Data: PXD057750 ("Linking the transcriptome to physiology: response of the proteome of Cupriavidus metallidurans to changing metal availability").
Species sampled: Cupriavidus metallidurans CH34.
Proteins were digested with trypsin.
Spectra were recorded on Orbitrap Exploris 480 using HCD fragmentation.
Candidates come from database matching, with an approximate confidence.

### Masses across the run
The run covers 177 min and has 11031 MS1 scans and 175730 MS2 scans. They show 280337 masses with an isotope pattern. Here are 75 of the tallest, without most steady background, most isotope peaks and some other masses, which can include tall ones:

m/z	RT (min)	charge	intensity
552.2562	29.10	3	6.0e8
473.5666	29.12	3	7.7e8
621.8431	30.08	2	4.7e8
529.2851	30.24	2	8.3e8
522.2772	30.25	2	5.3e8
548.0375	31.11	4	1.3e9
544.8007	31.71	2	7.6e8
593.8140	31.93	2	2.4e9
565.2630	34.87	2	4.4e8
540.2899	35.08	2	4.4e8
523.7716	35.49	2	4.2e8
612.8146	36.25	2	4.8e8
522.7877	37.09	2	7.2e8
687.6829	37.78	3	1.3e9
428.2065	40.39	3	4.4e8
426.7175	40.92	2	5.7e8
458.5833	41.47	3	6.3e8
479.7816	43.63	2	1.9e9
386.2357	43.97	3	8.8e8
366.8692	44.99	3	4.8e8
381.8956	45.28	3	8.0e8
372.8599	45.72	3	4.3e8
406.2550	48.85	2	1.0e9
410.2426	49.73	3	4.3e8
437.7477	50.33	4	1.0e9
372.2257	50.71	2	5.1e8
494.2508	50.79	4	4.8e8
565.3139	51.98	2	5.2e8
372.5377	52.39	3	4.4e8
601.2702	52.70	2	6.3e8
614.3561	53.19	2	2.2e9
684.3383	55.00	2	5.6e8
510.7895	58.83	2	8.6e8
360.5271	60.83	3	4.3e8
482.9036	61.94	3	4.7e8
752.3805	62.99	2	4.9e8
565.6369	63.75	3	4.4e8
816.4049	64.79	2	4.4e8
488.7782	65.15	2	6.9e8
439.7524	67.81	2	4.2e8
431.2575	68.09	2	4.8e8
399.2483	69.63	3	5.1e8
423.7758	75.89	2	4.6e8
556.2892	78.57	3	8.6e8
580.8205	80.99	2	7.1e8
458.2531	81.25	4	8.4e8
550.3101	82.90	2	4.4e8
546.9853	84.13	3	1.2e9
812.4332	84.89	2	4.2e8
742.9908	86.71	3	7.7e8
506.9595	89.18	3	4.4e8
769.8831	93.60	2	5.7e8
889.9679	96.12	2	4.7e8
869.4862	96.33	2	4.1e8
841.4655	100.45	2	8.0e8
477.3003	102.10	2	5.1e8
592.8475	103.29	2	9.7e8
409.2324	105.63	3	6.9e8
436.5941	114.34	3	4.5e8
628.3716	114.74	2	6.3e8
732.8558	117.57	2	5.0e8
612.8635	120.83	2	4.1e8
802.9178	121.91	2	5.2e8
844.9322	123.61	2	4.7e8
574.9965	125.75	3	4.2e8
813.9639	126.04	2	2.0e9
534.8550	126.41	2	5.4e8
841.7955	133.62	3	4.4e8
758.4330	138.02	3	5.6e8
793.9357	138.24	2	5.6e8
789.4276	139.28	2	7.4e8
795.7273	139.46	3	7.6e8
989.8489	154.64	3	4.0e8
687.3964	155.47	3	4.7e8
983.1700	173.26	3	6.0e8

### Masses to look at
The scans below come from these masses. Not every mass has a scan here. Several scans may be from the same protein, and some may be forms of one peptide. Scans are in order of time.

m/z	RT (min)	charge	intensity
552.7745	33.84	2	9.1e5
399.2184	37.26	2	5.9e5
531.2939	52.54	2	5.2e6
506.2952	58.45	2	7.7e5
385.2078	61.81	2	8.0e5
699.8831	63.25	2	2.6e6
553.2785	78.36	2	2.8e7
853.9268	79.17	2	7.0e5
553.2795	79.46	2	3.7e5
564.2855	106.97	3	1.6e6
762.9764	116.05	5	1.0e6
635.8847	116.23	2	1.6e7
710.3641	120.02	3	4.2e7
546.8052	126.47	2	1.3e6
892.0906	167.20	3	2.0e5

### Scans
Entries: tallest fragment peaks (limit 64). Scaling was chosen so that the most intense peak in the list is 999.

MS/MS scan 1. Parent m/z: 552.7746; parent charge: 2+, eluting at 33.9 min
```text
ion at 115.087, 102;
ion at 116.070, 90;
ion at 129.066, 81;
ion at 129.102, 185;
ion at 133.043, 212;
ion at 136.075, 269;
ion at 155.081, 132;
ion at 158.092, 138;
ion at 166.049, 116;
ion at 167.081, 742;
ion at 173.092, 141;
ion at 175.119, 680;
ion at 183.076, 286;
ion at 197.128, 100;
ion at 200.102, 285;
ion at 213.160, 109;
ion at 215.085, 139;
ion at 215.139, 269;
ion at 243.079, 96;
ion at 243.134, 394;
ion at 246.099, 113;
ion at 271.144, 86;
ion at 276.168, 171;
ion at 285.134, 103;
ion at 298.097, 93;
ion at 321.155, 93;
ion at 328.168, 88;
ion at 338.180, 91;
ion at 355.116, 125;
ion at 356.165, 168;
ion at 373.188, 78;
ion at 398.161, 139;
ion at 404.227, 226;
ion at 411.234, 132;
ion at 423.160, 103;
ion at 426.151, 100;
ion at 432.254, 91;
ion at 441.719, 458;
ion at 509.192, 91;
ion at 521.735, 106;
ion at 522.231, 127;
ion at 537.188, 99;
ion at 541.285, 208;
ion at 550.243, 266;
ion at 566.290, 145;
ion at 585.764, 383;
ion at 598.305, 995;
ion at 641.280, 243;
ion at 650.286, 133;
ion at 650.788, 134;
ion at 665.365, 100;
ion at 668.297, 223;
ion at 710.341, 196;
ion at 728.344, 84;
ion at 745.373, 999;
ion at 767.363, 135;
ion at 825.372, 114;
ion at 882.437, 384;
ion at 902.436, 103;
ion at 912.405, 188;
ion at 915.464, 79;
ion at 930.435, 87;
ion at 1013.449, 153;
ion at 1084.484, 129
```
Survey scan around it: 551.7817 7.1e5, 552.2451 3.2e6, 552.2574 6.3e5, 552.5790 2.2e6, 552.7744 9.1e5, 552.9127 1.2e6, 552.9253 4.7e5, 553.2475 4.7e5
Identified fragments: 175.119 y1, 338.180 y2, 566.290 y4, 665.365 y5, 411.234 y6 2+, 668.297 b6, 767.363 b7, 930.435 b8, 158.092 y1-NH3, 321.155 y2-NH3, 423.160 b4-NH3, 522.231 b5-NH3, 650.286 b6-H2O, 912.405 b8-H2O, 902.436 a8, 136.075 Y immonium
Sequence: [Gln->pyro-Glu]-QGDRVEVYR
Conf.: fairly confident
From: UPF0125 protein Rmet_1458 (yfjF, Q1LND5)

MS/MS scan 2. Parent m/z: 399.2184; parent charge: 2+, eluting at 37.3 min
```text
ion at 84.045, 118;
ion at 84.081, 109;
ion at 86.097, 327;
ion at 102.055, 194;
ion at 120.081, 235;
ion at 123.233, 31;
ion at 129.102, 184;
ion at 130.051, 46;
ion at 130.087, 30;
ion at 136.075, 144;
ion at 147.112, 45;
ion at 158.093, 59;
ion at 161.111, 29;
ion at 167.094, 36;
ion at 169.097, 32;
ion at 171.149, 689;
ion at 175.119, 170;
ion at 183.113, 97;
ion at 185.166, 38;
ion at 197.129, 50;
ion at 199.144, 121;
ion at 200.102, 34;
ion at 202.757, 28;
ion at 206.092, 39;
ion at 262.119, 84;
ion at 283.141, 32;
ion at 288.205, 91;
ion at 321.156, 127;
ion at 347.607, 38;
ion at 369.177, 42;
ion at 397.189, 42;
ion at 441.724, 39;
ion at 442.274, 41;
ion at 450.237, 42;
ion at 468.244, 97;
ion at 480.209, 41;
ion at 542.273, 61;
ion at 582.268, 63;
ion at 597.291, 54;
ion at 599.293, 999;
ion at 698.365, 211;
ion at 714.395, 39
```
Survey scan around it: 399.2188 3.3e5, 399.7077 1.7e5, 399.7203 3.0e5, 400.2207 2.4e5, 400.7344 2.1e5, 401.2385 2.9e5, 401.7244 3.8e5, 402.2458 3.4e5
Identified fragments: 175.119 y1, 542.273 y4, 599.293 y5, 698.365 y6, 199.144 b2, 158.093 y1-NH3, 321.156 y2-NH3, 582.268 y5-NH3, 171.149 a2, 262.119 internal GGF, 120.081 F immonium, 136.075 Y immonium
Sequence: VVGGFYR
Conf.: leaning
From: Glutamate-cysteine ligase (gshA, Q1LRU8), if the peptide is right

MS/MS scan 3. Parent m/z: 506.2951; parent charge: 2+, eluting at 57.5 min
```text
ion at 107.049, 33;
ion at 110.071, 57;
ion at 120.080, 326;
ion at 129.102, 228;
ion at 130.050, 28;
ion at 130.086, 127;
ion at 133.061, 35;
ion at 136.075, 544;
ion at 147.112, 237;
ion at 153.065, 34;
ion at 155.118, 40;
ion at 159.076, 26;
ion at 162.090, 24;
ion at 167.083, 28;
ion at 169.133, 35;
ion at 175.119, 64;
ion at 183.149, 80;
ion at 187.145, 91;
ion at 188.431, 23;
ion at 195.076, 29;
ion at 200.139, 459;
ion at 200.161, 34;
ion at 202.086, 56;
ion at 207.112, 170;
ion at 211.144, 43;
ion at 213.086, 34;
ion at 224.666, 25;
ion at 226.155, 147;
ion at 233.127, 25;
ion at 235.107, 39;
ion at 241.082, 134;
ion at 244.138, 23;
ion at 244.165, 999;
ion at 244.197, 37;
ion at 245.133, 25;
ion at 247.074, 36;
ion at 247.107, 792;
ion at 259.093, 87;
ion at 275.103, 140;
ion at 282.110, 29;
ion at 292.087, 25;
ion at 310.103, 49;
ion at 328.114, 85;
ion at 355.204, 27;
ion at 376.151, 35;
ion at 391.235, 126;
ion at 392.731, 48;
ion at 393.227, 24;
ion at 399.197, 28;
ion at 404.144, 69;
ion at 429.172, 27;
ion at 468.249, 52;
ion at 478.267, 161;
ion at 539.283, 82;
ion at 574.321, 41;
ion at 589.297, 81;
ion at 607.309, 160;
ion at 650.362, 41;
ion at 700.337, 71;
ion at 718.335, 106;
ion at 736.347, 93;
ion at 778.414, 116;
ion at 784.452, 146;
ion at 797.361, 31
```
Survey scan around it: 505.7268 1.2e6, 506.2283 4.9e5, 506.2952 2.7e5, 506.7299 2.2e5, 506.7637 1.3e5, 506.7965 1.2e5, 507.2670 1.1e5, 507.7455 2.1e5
Identified fragments: no assignments
Sequence: unknown

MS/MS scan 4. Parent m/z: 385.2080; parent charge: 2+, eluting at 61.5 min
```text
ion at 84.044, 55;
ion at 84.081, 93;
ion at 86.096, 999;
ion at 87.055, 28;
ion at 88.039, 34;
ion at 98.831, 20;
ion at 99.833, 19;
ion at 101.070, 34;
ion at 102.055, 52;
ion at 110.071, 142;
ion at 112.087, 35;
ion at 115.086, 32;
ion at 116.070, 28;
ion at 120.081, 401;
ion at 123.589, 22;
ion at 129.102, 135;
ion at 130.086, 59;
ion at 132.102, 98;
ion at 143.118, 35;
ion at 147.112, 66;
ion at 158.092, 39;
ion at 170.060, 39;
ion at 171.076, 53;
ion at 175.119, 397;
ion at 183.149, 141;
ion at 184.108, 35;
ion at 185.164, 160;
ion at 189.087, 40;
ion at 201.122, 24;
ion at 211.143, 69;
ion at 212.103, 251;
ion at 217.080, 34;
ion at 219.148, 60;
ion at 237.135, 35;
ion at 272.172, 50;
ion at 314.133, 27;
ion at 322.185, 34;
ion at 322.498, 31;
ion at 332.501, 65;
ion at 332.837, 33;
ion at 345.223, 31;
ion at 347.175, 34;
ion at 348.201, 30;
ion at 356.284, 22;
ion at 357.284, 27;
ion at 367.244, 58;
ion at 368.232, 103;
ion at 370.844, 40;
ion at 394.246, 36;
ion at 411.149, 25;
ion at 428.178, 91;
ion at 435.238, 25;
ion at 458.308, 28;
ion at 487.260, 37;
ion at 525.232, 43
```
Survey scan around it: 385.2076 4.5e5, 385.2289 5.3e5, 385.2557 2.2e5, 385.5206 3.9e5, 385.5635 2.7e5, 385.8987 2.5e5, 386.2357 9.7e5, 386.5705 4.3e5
Identified fragments: 132.102 y1, 217.080 b2, 314.133 b3, 428.178 b4, 525.232 b5, 411.149 b4-NH3, 189.087 a2, 86.096 L/I immonium, 87.055 N immonium, 88.039 D immonium
Sequence: TDPNPIL
Conf.: fairly confident
From: Glutamate-cysteine ligase (gshA, Q1LRU8)

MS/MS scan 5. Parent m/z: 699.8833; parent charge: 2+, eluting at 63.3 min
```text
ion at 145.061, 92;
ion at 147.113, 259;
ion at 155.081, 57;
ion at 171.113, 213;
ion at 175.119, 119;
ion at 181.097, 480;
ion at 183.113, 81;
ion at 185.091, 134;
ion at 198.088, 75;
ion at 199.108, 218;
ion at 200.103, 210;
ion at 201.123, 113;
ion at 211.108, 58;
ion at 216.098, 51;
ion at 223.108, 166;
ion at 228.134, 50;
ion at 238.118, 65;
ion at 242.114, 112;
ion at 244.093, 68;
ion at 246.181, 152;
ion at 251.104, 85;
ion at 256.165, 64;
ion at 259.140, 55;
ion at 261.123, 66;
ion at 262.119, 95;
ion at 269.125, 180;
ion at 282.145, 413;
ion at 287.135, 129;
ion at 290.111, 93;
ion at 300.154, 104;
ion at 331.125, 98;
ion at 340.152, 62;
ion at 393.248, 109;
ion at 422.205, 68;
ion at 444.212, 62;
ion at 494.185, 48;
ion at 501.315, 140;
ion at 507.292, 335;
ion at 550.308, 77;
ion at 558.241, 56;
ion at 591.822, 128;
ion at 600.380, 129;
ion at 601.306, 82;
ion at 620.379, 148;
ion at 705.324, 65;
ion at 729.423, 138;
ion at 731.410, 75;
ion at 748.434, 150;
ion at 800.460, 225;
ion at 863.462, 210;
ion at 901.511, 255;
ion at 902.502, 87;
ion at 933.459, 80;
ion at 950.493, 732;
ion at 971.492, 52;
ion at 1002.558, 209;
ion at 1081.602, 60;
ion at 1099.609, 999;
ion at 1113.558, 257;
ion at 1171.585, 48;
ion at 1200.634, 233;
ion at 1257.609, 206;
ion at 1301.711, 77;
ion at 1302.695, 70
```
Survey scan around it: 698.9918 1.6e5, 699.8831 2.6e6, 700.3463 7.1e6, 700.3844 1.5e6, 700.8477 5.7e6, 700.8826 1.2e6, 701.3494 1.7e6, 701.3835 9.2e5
Identified fragments: 175.119 y1, 501.315 y5, 600.380 y6, 729.423 y7, 800.460 y8, 901.511 y9, 1002.558 y10, 1099.609 y11, 550.308 y11 2+, 1301.711 y13, 199.108 b2, 300.154 b3, 1081.602 y11-H2O, 591.822 y12-H2O 2+, 181.097 b2-H2O, 282.145 b3-H2O, 171.113 a2, 228.134 internal GGL
Sequence: PTTPTTAEVGGLVR
Conf.: confident
From: UPF0125 protein Rmet_1458 (yfjF, Q1LND5)
Probable co-eluting peptide: AAGSYSDQINFVK (2+), giving 147.113 y1, 200.103 b3, 246.181 y2, 287.135 b4, 393.248 y3, 507.292 y4, 620.379 y5, 748.434 y6, 863.462 y7, 950.493 y8, 1113.558 y9, 1257.609 y11

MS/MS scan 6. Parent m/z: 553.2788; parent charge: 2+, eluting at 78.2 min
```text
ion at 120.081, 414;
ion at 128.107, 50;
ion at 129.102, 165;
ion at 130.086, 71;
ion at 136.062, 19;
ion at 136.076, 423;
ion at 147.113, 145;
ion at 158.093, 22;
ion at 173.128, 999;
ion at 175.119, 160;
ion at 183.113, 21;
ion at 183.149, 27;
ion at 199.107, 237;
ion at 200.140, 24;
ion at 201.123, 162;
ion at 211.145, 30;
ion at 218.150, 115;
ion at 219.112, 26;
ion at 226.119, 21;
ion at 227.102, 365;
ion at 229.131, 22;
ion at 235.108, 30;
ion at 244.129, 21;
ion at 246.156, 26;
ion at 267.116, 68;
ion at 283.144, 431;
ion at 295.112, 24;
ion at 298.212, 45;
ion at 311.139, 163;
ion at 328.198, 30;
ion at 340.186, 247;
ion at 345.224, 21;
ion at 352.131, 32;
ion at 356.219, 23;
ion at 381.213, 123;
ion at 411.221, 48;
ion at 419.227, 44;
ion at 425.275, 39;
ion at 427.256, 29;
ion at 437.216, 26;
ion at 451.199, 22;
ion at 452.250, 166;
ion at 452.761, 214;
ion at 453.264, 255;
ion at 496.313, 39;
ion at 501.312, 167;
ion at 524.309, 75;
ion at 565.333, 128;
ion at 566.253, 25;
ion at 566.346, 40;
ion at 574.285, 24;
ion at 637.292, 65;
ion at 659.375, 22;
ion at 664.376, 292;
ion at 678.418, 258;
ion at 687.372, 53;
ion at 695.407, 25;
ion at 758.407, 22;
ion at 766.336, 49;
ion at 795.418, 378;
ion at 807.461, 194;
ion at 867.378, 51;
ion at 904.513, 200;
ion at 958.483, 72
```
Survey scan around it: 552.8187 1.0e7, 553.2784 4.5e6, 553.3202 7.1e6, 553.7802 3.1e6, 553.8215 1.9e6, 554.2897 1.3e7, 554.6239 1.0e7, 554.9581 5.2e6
Identified fragments: 175.119 y1, 246.156 y2, 345.224 y3, 501.312 y5, 664.376 y6, 795.418 y7, 958.483 y8, 311.139 b2, 158.093 y1-NH3, 229.131 y2-NH3, 328.198 y3-NH3, 283.144 a2, 352.131 internal MYG, 419.227 internal YGVV, 451.199 internal MYGV, 120.081 F immonium, 136.076 Y immonium
Sequence: FYMYGVVAR
Conf.: confident
From: Glutamate-cysteine ligase (gshA, Q1LRU8)
Probable co-eluting peptide: TVPELIAYAK (2+), giving 147.113 y1, 201.123 b2, 218.150 y2, 381.213 y3, 452.250 y4, 565.333 y5, 678.418 y6, 807.461 y7, 904.513 y8

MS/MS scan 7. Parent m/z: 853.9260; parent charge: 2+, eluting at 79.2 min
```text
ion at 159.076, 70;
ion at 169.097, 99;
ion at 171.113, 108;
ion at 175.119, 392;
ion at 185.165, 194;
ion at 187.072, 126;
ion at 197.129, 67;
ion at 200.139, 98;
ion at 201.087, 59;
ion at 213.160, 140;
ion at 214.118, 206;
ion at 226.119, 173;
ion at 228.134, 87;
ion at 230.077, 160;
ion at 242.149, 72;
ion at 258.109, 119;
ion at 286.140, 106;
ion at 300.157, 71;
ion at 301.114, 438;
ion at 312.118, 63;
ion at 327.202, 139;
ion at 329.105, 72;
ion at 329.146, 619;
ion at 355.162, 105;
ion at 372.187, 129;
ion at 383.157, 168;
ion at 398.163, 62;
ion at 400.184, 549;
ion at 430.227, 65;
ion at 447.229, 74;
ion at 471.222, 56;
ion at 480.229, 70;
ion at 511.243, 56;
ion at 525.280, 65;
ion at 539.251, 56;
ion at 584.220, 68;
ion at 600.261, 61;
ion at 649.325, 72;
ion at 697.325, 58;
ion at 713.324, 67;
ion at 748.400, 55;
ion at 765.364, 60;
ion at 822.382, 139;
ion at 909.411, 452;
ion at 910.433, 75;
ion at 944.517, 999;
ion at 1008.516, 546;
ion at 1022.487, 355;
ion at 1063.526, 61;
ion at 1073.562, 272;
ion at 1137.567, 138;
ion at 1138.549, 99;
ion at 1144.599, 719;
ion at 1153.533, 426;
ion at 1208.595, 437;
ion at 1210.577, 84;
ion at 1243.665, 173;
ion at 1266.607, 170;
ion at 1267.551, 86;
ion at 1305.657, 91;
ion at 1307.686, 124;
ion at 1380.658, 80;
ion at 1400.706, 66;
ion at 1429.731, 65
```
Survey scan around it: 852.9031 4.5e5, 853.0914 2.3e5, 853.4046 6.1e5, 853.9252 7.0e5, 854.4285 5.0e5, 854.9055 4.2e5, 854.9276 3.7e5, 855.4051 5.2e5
Identified fragments: 175.119 y1, 713.324 y5, 1008.516 y8, 1137.567 y9, 1208.595 y10, 1307.686 y11, 214.118 b2, 329.146 b3, 400.184 b4, 649.325 y5-CH4SO, 748.400 y6-CH4SO, 447.229 y7-H2O 2+, 944.517 y8-CH4SO, 1073.562 y9-CH4SO, 1144.599 y10-CH4SO, 1243.665 y11-CH4SO, 1429.731 y13-CH4SO, 312.118 b3-NH3, 383.157 b4-NH3, 372.187 a4, 242.149 internal AVA, 286.140 internal DAV, 300.157 internal VAE, 301.114 internal NDA
Sequence: VNDAVAEPVVYM[Oxidation]IDR
Conf.: confident
From: Glutamate-cysteine ligase (gshA, Q1LRU8)
Probable co-eluting peptide: AGEANLMISGGVESMSR (2+), giving 258.109 b3, 909.411 y9, 1022.487 y10, 1153.533 y11, 1266.607 y12, 1380.658 y13

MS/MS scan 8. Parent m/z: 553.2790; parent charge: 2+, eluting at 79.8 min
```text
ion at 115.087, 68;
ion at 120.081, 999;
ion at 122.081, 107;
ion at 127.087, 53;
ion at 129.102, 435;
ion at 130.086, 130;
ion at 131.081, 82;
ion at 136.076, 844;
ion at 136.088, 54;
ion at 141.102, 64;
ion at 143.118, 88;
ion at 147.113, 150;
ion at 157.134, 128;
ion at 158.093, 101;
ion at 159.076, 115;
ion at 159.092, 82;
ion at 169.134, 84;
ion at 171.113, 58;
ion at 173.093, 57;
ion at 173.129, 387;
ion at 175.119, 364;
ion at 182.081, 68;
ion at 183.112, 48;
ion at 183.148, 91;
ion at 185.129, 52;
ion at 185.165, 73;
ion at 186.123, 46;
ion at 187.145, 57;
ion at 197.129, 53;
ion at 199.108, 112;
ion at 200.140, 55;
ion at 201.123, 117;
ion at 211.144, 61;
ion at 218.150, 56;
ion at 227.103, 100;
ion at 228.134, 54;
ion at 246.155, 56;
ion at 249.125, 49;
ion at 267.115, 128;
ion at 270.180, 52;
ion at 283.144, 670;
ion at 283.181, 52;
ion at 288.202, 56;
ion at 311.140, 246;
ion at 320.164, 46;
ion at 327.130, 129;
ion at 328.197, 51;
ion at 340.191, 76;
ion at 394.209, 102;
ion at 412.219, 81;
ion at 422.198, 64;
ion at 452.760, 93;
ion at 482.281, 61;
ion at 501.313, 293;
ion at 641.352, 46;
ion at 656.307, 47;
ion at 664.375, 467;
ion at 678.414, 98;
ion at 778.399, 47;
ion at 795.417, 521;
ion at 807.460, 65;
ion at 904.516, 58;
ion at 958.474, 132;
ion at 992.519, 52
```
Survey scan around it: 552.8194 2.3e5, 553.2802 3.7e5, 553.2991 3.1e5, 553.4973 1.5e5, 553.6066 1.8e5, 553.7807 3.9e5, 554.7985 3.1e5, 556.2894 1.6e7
The same precursor as scan 6, but 2 min later. The peaks in common include scan 6's b2, y1, y2, y5, y6, y7 and y8.
Identified fragments: 175.119 y1, 246.155 y2, 501.313 y5, 664.375 y6, 795.417 y7, 958.474 y8, 311.140 b2, 158.093 y1-NH3, 328.197 y3-NH3, 283.144 a2, 143.118 internal VA-CO, 171.113 internal VA, 270.180 internal VVA, 120.081 F immonium, 136.076 Y immonium
Sequence: FYMYGVVAR
Conf.: confident
From: Glutamate-cysteine ligase (gshA, Q1LRU8)

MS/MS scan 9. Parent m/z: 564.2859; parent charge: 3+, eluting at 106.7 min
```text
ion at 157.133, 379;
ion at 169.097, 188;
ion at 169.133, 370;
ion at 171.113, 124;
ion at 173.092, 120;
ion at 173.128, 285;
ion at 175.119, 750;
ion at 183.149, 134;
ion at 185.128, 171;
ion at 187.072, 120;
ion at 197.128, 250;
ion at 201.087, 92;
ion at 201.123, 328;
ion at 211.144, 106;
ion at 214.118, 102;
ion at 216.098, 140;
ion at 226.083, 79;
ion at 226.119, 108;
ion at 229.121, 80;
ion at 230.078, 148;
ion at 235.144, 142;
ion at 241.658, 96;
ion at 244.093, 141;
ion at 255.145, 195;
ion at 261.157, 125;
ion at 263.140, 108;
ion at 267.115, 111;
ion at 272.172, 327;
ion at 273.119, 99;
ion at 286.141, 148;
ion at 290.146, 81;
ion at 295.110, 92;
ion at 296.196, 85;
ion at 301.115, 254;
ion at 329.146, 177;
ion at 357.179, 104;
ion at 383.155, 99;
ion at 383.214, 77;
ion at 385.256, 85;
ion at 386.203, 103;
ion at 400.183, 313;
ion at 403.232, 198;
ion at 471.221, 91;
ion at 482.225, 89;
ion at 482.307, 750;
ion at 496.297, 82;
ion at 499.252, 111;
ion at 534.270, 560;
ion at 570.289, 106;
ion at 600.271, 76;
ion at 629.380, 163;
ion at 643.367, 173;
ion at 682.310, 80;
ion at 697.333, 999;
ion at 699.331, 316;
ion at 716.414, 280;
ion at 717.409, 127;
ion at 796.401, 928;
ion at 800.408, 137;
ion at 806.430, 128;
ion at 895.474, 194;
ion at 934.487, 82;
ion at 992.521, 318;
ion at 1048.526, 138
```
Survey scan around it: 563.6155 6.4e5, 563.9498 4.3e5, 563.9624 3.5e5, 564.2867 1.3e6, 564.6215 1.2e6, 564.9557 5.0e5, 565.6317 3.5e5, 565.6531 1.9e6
Compared with scan 7, this peptide measures about 16.00 Da lighter. Shared peaks include that scan's b2, b3, b4 and y1. Shifted by that mass: scan 7's y5 to 697.333, y8 to 992.521.
Identified fragments: 175.119 y1, 290.146 y2, 403.232 y3, 534.270 y4, 697.333 y5, 796.401 y6, 895.474 y7, 992.521 y8, 214.118 b2, 329.146 b3, 400.183 b4, 499.252 b5, 570.289 b6, 699.331 b7, 273.119 y2-NH3, 386.203 y3-NH3, 383.155 b4-NH3, 482.225 b5-NH3, 682.310 b7-NH3, 169.133 internal PV-CO, 171.113 internal AV, 173.092 internal AE-CO, 187.072 internal DA, 197.128 internal PV, 201.087 internal AE, 201.123 internal ID-CO, 229.121 internal ID, 230.078 internal ND, 235.144 internal VY-CO, 263.140 internal VY, 267.115 internal YM-CO, 286.141 internal DAV, 295.110 internal YM, 296.196 internal PVV, 301.115 internal NDA, 357.179 internal DAVA
Sequence: VNDAVAEPVVYMIDR
Conf.: confident
From: Glutamate-cysteine ligase (gshA, Q1LRU8)

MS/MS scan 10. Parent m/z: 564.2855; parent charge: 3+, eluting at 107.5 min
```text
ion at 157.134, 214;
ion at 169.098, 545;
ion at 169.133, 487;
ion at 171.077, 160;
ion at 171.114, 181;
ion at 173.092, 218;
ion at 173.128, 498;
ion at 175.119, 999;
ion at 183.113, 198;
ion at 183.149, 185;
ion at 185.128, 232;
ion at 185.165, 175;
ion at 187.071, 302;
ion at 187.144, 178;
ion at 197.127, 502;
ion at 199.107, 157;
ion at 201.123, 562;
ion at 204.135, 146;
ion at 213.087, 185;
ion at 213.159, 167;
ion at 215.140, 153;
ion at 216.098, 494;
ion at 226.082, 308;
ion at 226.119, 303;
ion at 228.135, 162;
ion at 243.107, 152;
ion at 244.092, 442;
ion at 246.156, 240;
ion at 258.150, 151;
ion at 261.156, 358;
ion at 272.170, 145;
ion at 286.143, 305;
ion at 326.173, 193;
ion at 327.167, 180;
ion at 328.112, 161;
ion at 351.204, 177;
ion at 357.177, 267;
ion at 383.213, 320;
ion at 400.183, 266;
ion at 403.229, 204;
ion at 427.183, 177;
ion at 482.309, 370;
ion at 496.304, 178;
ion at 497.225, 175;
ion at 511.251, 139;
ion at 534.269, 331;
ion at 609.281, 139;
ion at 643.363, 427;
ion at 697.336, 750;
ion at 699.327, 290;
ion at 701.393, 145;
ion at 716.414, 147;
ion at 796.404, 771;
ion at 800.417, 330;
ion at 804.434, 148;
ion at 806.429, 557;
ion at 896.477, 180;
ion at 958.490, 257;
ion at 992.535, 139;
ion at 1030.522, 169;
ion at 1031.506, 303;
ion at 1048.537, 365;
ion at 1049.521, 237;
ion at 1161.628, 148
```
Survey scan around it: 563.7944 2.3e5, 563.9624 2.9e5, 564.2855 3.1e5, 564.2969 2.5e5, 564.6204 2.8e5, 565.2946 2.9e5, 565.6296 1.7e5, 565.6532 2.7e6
Same precursor as scan 9. Shared peaks include that scan's b4, b7, y1, y3, y4, y5, y6 and y8.
Identified fragments: 175.119 y1, 403.229 y3, 534.269 y4, 697.336 y5, 796.404 y6, 992.535 y8, 400.183 b4, 699.327 b7, 326.173 internal EPV, 357.177 internal DAVA
Sequence: VNDAVAEPVVYMIDR
Conf.: confident
From: Glutamate-cysteine ligase (gshA, Q1LRU8)

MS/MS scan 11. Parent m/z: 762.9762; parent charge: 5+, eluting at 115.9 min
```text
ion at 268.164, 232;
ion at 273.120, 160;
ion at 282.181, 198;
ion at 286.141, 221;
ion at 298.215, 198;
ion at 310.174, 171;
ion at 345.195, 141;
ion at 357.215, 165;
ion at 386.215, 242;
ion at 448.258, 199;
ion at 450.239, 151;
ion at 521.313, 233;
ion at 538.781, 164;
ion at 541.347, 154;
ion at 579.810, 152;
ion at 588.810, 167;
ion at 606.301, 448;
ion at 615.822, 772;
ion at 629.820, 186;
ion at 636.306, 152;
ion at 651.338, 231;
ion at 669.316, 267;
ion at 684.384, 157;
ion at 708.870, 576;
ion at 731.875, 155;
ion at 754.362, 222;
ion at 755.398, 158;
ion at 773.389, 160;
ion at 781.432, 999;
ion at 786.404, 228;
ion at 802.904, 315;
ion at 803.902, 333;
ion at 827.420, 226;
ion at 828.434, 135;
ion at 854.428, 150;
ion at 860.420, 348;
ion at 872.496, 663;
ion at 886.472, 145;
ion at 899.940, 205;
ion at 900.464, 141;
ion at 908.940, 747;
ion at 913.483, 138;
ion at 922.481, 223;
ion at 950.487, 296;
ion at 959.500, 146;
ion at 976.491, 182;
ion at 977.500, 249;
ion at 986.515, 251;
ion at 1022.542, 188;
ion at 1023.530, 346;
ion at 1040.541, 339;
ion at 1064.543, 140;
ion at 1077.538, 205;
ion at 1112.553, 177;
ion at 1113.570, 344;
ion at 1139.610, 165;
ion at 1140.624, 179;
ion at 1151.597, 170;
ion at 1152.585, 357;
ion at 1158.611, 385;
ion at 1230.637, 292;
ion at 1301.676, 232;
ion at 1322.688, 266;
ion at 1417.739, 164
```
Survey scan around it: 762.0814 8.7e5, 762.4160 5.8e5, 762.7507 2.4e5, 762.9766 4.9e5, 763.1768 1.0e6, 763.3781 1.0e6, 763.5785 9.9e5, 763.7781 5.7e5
Identified fragments: 386.215 y3, 684.384 y7, 781.432 y8, 708.870 y14 2+, 802.904 y16 2+, 860.420 y17 2+, 908.940 y18 2+, 606.301 y18 3+, 900.464 y26 3+, 286.141 b3, 1301.676 y13-H2O, 651.338 y13-H2O 2+, 899.940 y18-H2O 2+, 268.164 internal AVP, 282.181 internal PLA, 669.316 internal PGMHFV
Sequence: GIDENLNAPGMHFVPLAFAPN[Deamidated]GMPDSHAKPGAAVPNR
Conf.: fairly confident
From: Glutamate-cysteine ligase (gshA, Q1LRU8)

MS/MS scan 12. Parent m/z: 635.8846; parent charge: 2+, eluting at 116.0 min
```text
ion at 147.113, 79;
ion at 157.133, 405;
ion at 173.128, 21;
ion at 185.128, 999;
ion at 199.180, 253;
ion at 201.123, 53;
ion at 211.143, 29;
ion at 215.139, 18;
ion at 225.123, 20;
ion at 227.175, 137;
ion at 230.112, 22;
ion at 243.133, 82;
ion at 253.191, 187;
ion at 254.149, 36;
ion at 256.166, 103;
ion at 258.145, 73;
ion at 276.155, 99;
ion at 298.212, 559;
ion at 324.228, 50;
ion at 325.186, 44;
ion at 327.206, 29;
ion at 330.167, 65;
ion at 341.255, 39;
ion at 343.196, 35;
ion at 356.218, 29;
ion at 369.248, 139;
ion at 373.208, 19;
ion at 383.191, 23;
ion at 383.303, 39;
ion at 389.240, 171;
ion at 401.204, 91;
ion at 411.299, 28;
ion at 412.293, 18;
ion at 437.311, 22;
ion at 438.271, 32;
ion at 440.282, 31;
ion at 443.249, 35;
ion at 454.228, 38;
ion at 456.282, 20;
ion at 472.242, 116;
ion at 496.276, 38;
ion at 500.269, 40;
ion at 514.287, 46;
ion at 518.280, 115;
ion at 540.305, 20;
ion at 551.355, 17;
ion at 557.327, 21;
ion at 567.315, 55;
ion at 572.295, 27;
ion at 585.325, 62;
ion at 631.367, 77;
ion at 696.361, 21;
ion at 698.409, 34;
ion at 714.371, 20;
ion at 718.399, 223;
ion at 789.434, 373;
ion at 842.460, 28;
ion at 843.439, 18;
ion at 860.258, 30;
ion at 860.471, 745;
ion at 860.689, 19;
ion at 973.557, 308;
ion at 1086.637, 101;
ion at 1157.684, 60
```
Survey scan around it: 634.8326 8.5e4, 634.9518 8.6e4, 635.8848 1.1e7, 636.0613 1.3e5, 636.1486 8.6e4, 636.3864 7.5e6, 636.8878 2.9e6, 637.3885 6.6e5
Identified fragments: 147.113 y1, 276.155 y2, 389.240 y3, 518.280 y4, 631.367 y5, 718.399 y6, 789.434 y7, 860.471 y8, 973.557 y9, 1086.637 y10, 1157.684 y11, 185.128 b2, 298.212 b3, 411.299 b4, 258.145 y2-H2O, 500.269 y4-H2O, 842.460 y8-H2O, 843.439 y8-NH3, 157.133 a2, 383.303 a4, 173.128 internal SL-CO, 199.180 internal LL-CO, 201.123 internal SL, 215.139 internal LE-CO, 225.123 internal LE-H2O, 227.175 internal LL, 230.112 internal AAS, 243.133 internal LE, 256.166 internal LAA, 330.167 internal SLE, 343.196 internal LAAS, 356.218 internal LEL, 369.248 internal ALLA, 401.204 internal ASLE, 443.249 internal SLEL
Sequence: LALLAASLELEK
Conf.: confident
From: Glutamate-cysteine ligase (gshA, Q1LRU8)

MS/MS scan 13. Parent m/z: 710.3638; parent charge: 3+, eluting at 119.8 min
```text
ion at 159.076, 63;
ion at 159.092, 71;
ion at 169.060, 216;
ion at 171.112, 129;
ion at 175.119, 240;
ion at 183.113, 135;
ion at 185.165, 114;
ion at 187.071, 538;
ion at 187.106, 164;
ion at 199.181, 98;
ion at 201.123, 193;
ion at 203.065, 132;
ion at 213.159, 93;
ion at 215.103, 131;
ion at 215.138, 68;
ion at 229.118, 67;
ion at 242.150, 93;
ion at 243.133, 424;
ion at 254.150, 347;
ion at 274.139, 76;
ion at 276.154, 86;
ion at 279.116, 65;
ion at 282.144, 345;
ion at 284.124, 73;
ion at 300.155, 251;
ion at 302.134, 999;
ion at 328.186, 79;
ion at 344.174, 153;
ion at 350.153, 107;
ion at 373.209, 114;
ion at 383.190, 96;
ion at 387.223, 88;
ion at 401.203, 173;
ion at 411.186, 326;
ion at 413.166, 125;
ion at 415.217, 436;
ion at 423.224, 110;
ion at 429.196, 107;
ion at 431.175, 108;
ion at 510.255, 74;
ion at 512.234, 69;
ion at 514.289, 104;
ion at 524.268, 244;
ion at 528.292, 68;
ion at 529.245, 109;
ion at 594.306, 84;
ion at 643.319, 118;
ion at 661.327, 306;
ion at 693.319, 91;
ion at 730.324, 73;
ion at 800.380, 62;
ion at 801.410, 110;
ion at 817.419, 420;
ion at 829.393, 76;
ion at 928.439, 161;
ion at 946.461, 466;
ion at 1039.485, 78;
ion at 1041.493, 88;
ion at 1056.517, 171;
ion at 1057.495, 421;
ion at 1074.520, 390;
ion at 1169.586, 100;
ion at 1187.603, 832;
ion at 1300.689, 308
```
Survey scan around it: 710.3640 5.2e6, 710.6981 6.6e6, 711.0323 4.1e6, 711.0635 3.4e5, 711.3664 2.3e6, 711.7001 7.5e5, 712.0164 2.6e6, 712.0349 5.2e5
Identified fragments: 276.154 y2, 423.224 y3, 524.268 y4, 661.327 y5, 817.419 y7, 946.461 y8, 1074.520 y9, 1187.603 y10, 594.306 y10 2+, 1300.689 y11, 801.410 y14 2+, 187.071 b2, 300.155 b3, 429.196 b4, 730.324 b7, 829.393 b8, 643.319 y5-H2O, 1056.517 y9-H2O, 1057.495 y9-NH3, 529.245 y9-NH3 2+, 1169.586 y10-H2O, 169.060 b2-H2O, 282.144 b3-H2O, 411.186 b4-H2O, 510.255 b5-H2O, 159.076 a2, 401.203 a4, 171.112 internal GL, 185.165 internal VI-CO, 187.106 internal VS, 201.123 internal EV-CO, 203.065 internal SD, 213.159 internal VI, 215.103 internal DV, 215.138 internal LE-CO, 229.118 internal EV, 242.150 internal IQ, 243.133 internal LE, 284.124 internal VSD-H2O, 302.134 internal VSD, 328.186 internal DVI, 415.217 internal SDVI, 431.175 internal EVSD
Sequence: EGLEVSDVIIQEGVHTFEK
Conf.: confident
From: Glutamate-cysteine ligase (gshA, Q1LRU8)

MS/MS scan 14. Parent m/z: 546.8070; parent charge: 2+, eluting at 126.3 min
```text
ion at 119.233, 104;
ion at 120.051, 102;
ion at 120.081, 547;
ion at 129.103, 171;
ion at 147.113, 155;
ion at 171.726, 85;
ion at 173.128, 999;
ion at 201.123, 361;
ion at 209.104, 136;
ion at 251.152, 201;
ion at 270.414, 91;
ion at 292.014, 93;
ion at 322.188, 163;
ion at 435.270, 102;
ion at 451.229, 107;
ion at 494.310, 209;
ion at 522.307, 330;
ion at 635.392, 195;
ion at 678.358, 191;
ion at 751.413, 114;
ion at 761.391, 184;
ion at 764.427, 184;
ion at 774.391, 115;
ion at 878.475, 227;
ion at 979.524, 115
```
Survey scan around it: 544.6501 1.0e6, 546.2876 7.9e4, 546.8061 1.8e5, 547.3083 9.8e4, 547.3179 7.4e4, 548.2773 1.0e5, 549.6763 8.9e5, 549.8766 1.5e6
Identified fragments: no assignments
Sequence: unassigned

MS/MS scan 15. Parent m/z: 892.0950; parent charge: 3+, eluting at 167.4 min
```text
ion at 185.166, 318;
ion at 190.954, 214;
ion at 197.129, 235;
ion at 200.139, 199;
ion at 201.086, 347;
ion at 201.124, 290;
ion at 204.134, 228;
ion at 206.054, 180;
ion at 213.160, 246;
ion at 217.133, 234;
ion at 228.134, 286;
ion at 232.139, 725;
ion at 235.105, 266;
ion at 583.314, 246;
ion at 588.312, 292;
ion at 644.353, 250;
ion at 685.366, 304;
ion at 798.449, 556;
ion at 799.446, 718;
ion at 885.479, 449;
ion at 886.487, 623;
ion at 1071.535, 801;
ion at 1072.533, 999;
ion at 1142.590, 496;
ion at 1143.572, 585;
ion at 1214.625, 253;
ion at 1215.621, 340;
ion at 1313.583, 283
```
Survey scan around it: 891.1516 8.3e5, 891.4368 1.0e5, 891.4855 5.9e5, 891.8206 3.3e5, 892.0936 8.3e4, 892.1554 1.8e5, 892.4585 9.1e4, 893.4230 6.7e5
Identified fragments: no assignments
Sequence: unassigned

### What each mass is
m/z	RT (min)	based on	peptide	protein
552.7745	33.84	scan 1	[Gln->pyro-Glu]-QGDRVEVYR	yfjF
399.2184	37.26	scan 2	VVGGFYR (uncertain)	gshA, if the peptide is right
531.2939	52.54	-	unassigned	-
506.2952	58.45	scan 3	unassigned	-
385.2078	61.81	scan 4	TDPNPIL	gshA
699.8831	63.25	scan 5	PTTPTTAEVGGLVR	yfjF
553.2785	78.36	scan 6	FYMYGVVAR	gshA
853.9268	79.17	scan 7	VNDAVAEPVVYM[Oxidation]IDR	gshA
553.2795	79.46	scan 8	FYMYGVVAR	gshA
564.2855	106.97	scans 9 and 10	VNDAVAEPVVYMIDR	gshA
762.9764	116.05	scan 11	GIDENLNAPGMHFVPLAFAPN[Deamidated]GMPDSHAKPGAAVPNR	gshA
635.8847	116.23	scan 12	LALLAASLELEK	gshA
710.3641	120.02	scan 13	EGLEVSDVIIQEGVHTFEK	gshA
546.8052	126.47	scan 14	unassigned	-
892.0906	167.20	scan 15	unassigned	-

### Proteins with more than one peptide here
- Scans 1 and 5: 2 peptides of UPF0125 protein Rmet_1458 (yfjF, Q1LND5). These scans cover residues 2-15 and 77-85 of its 121 residues.
- Scans 4, 6, 7, 8, 9, 10, 11, 12 and 13: 6 peptides of Glutamate-cysteine ligase (gshA, Q1LRU8). These scans cover residues 320-353 and 367-431 of its 431 residues. Scan 2 may belong here too.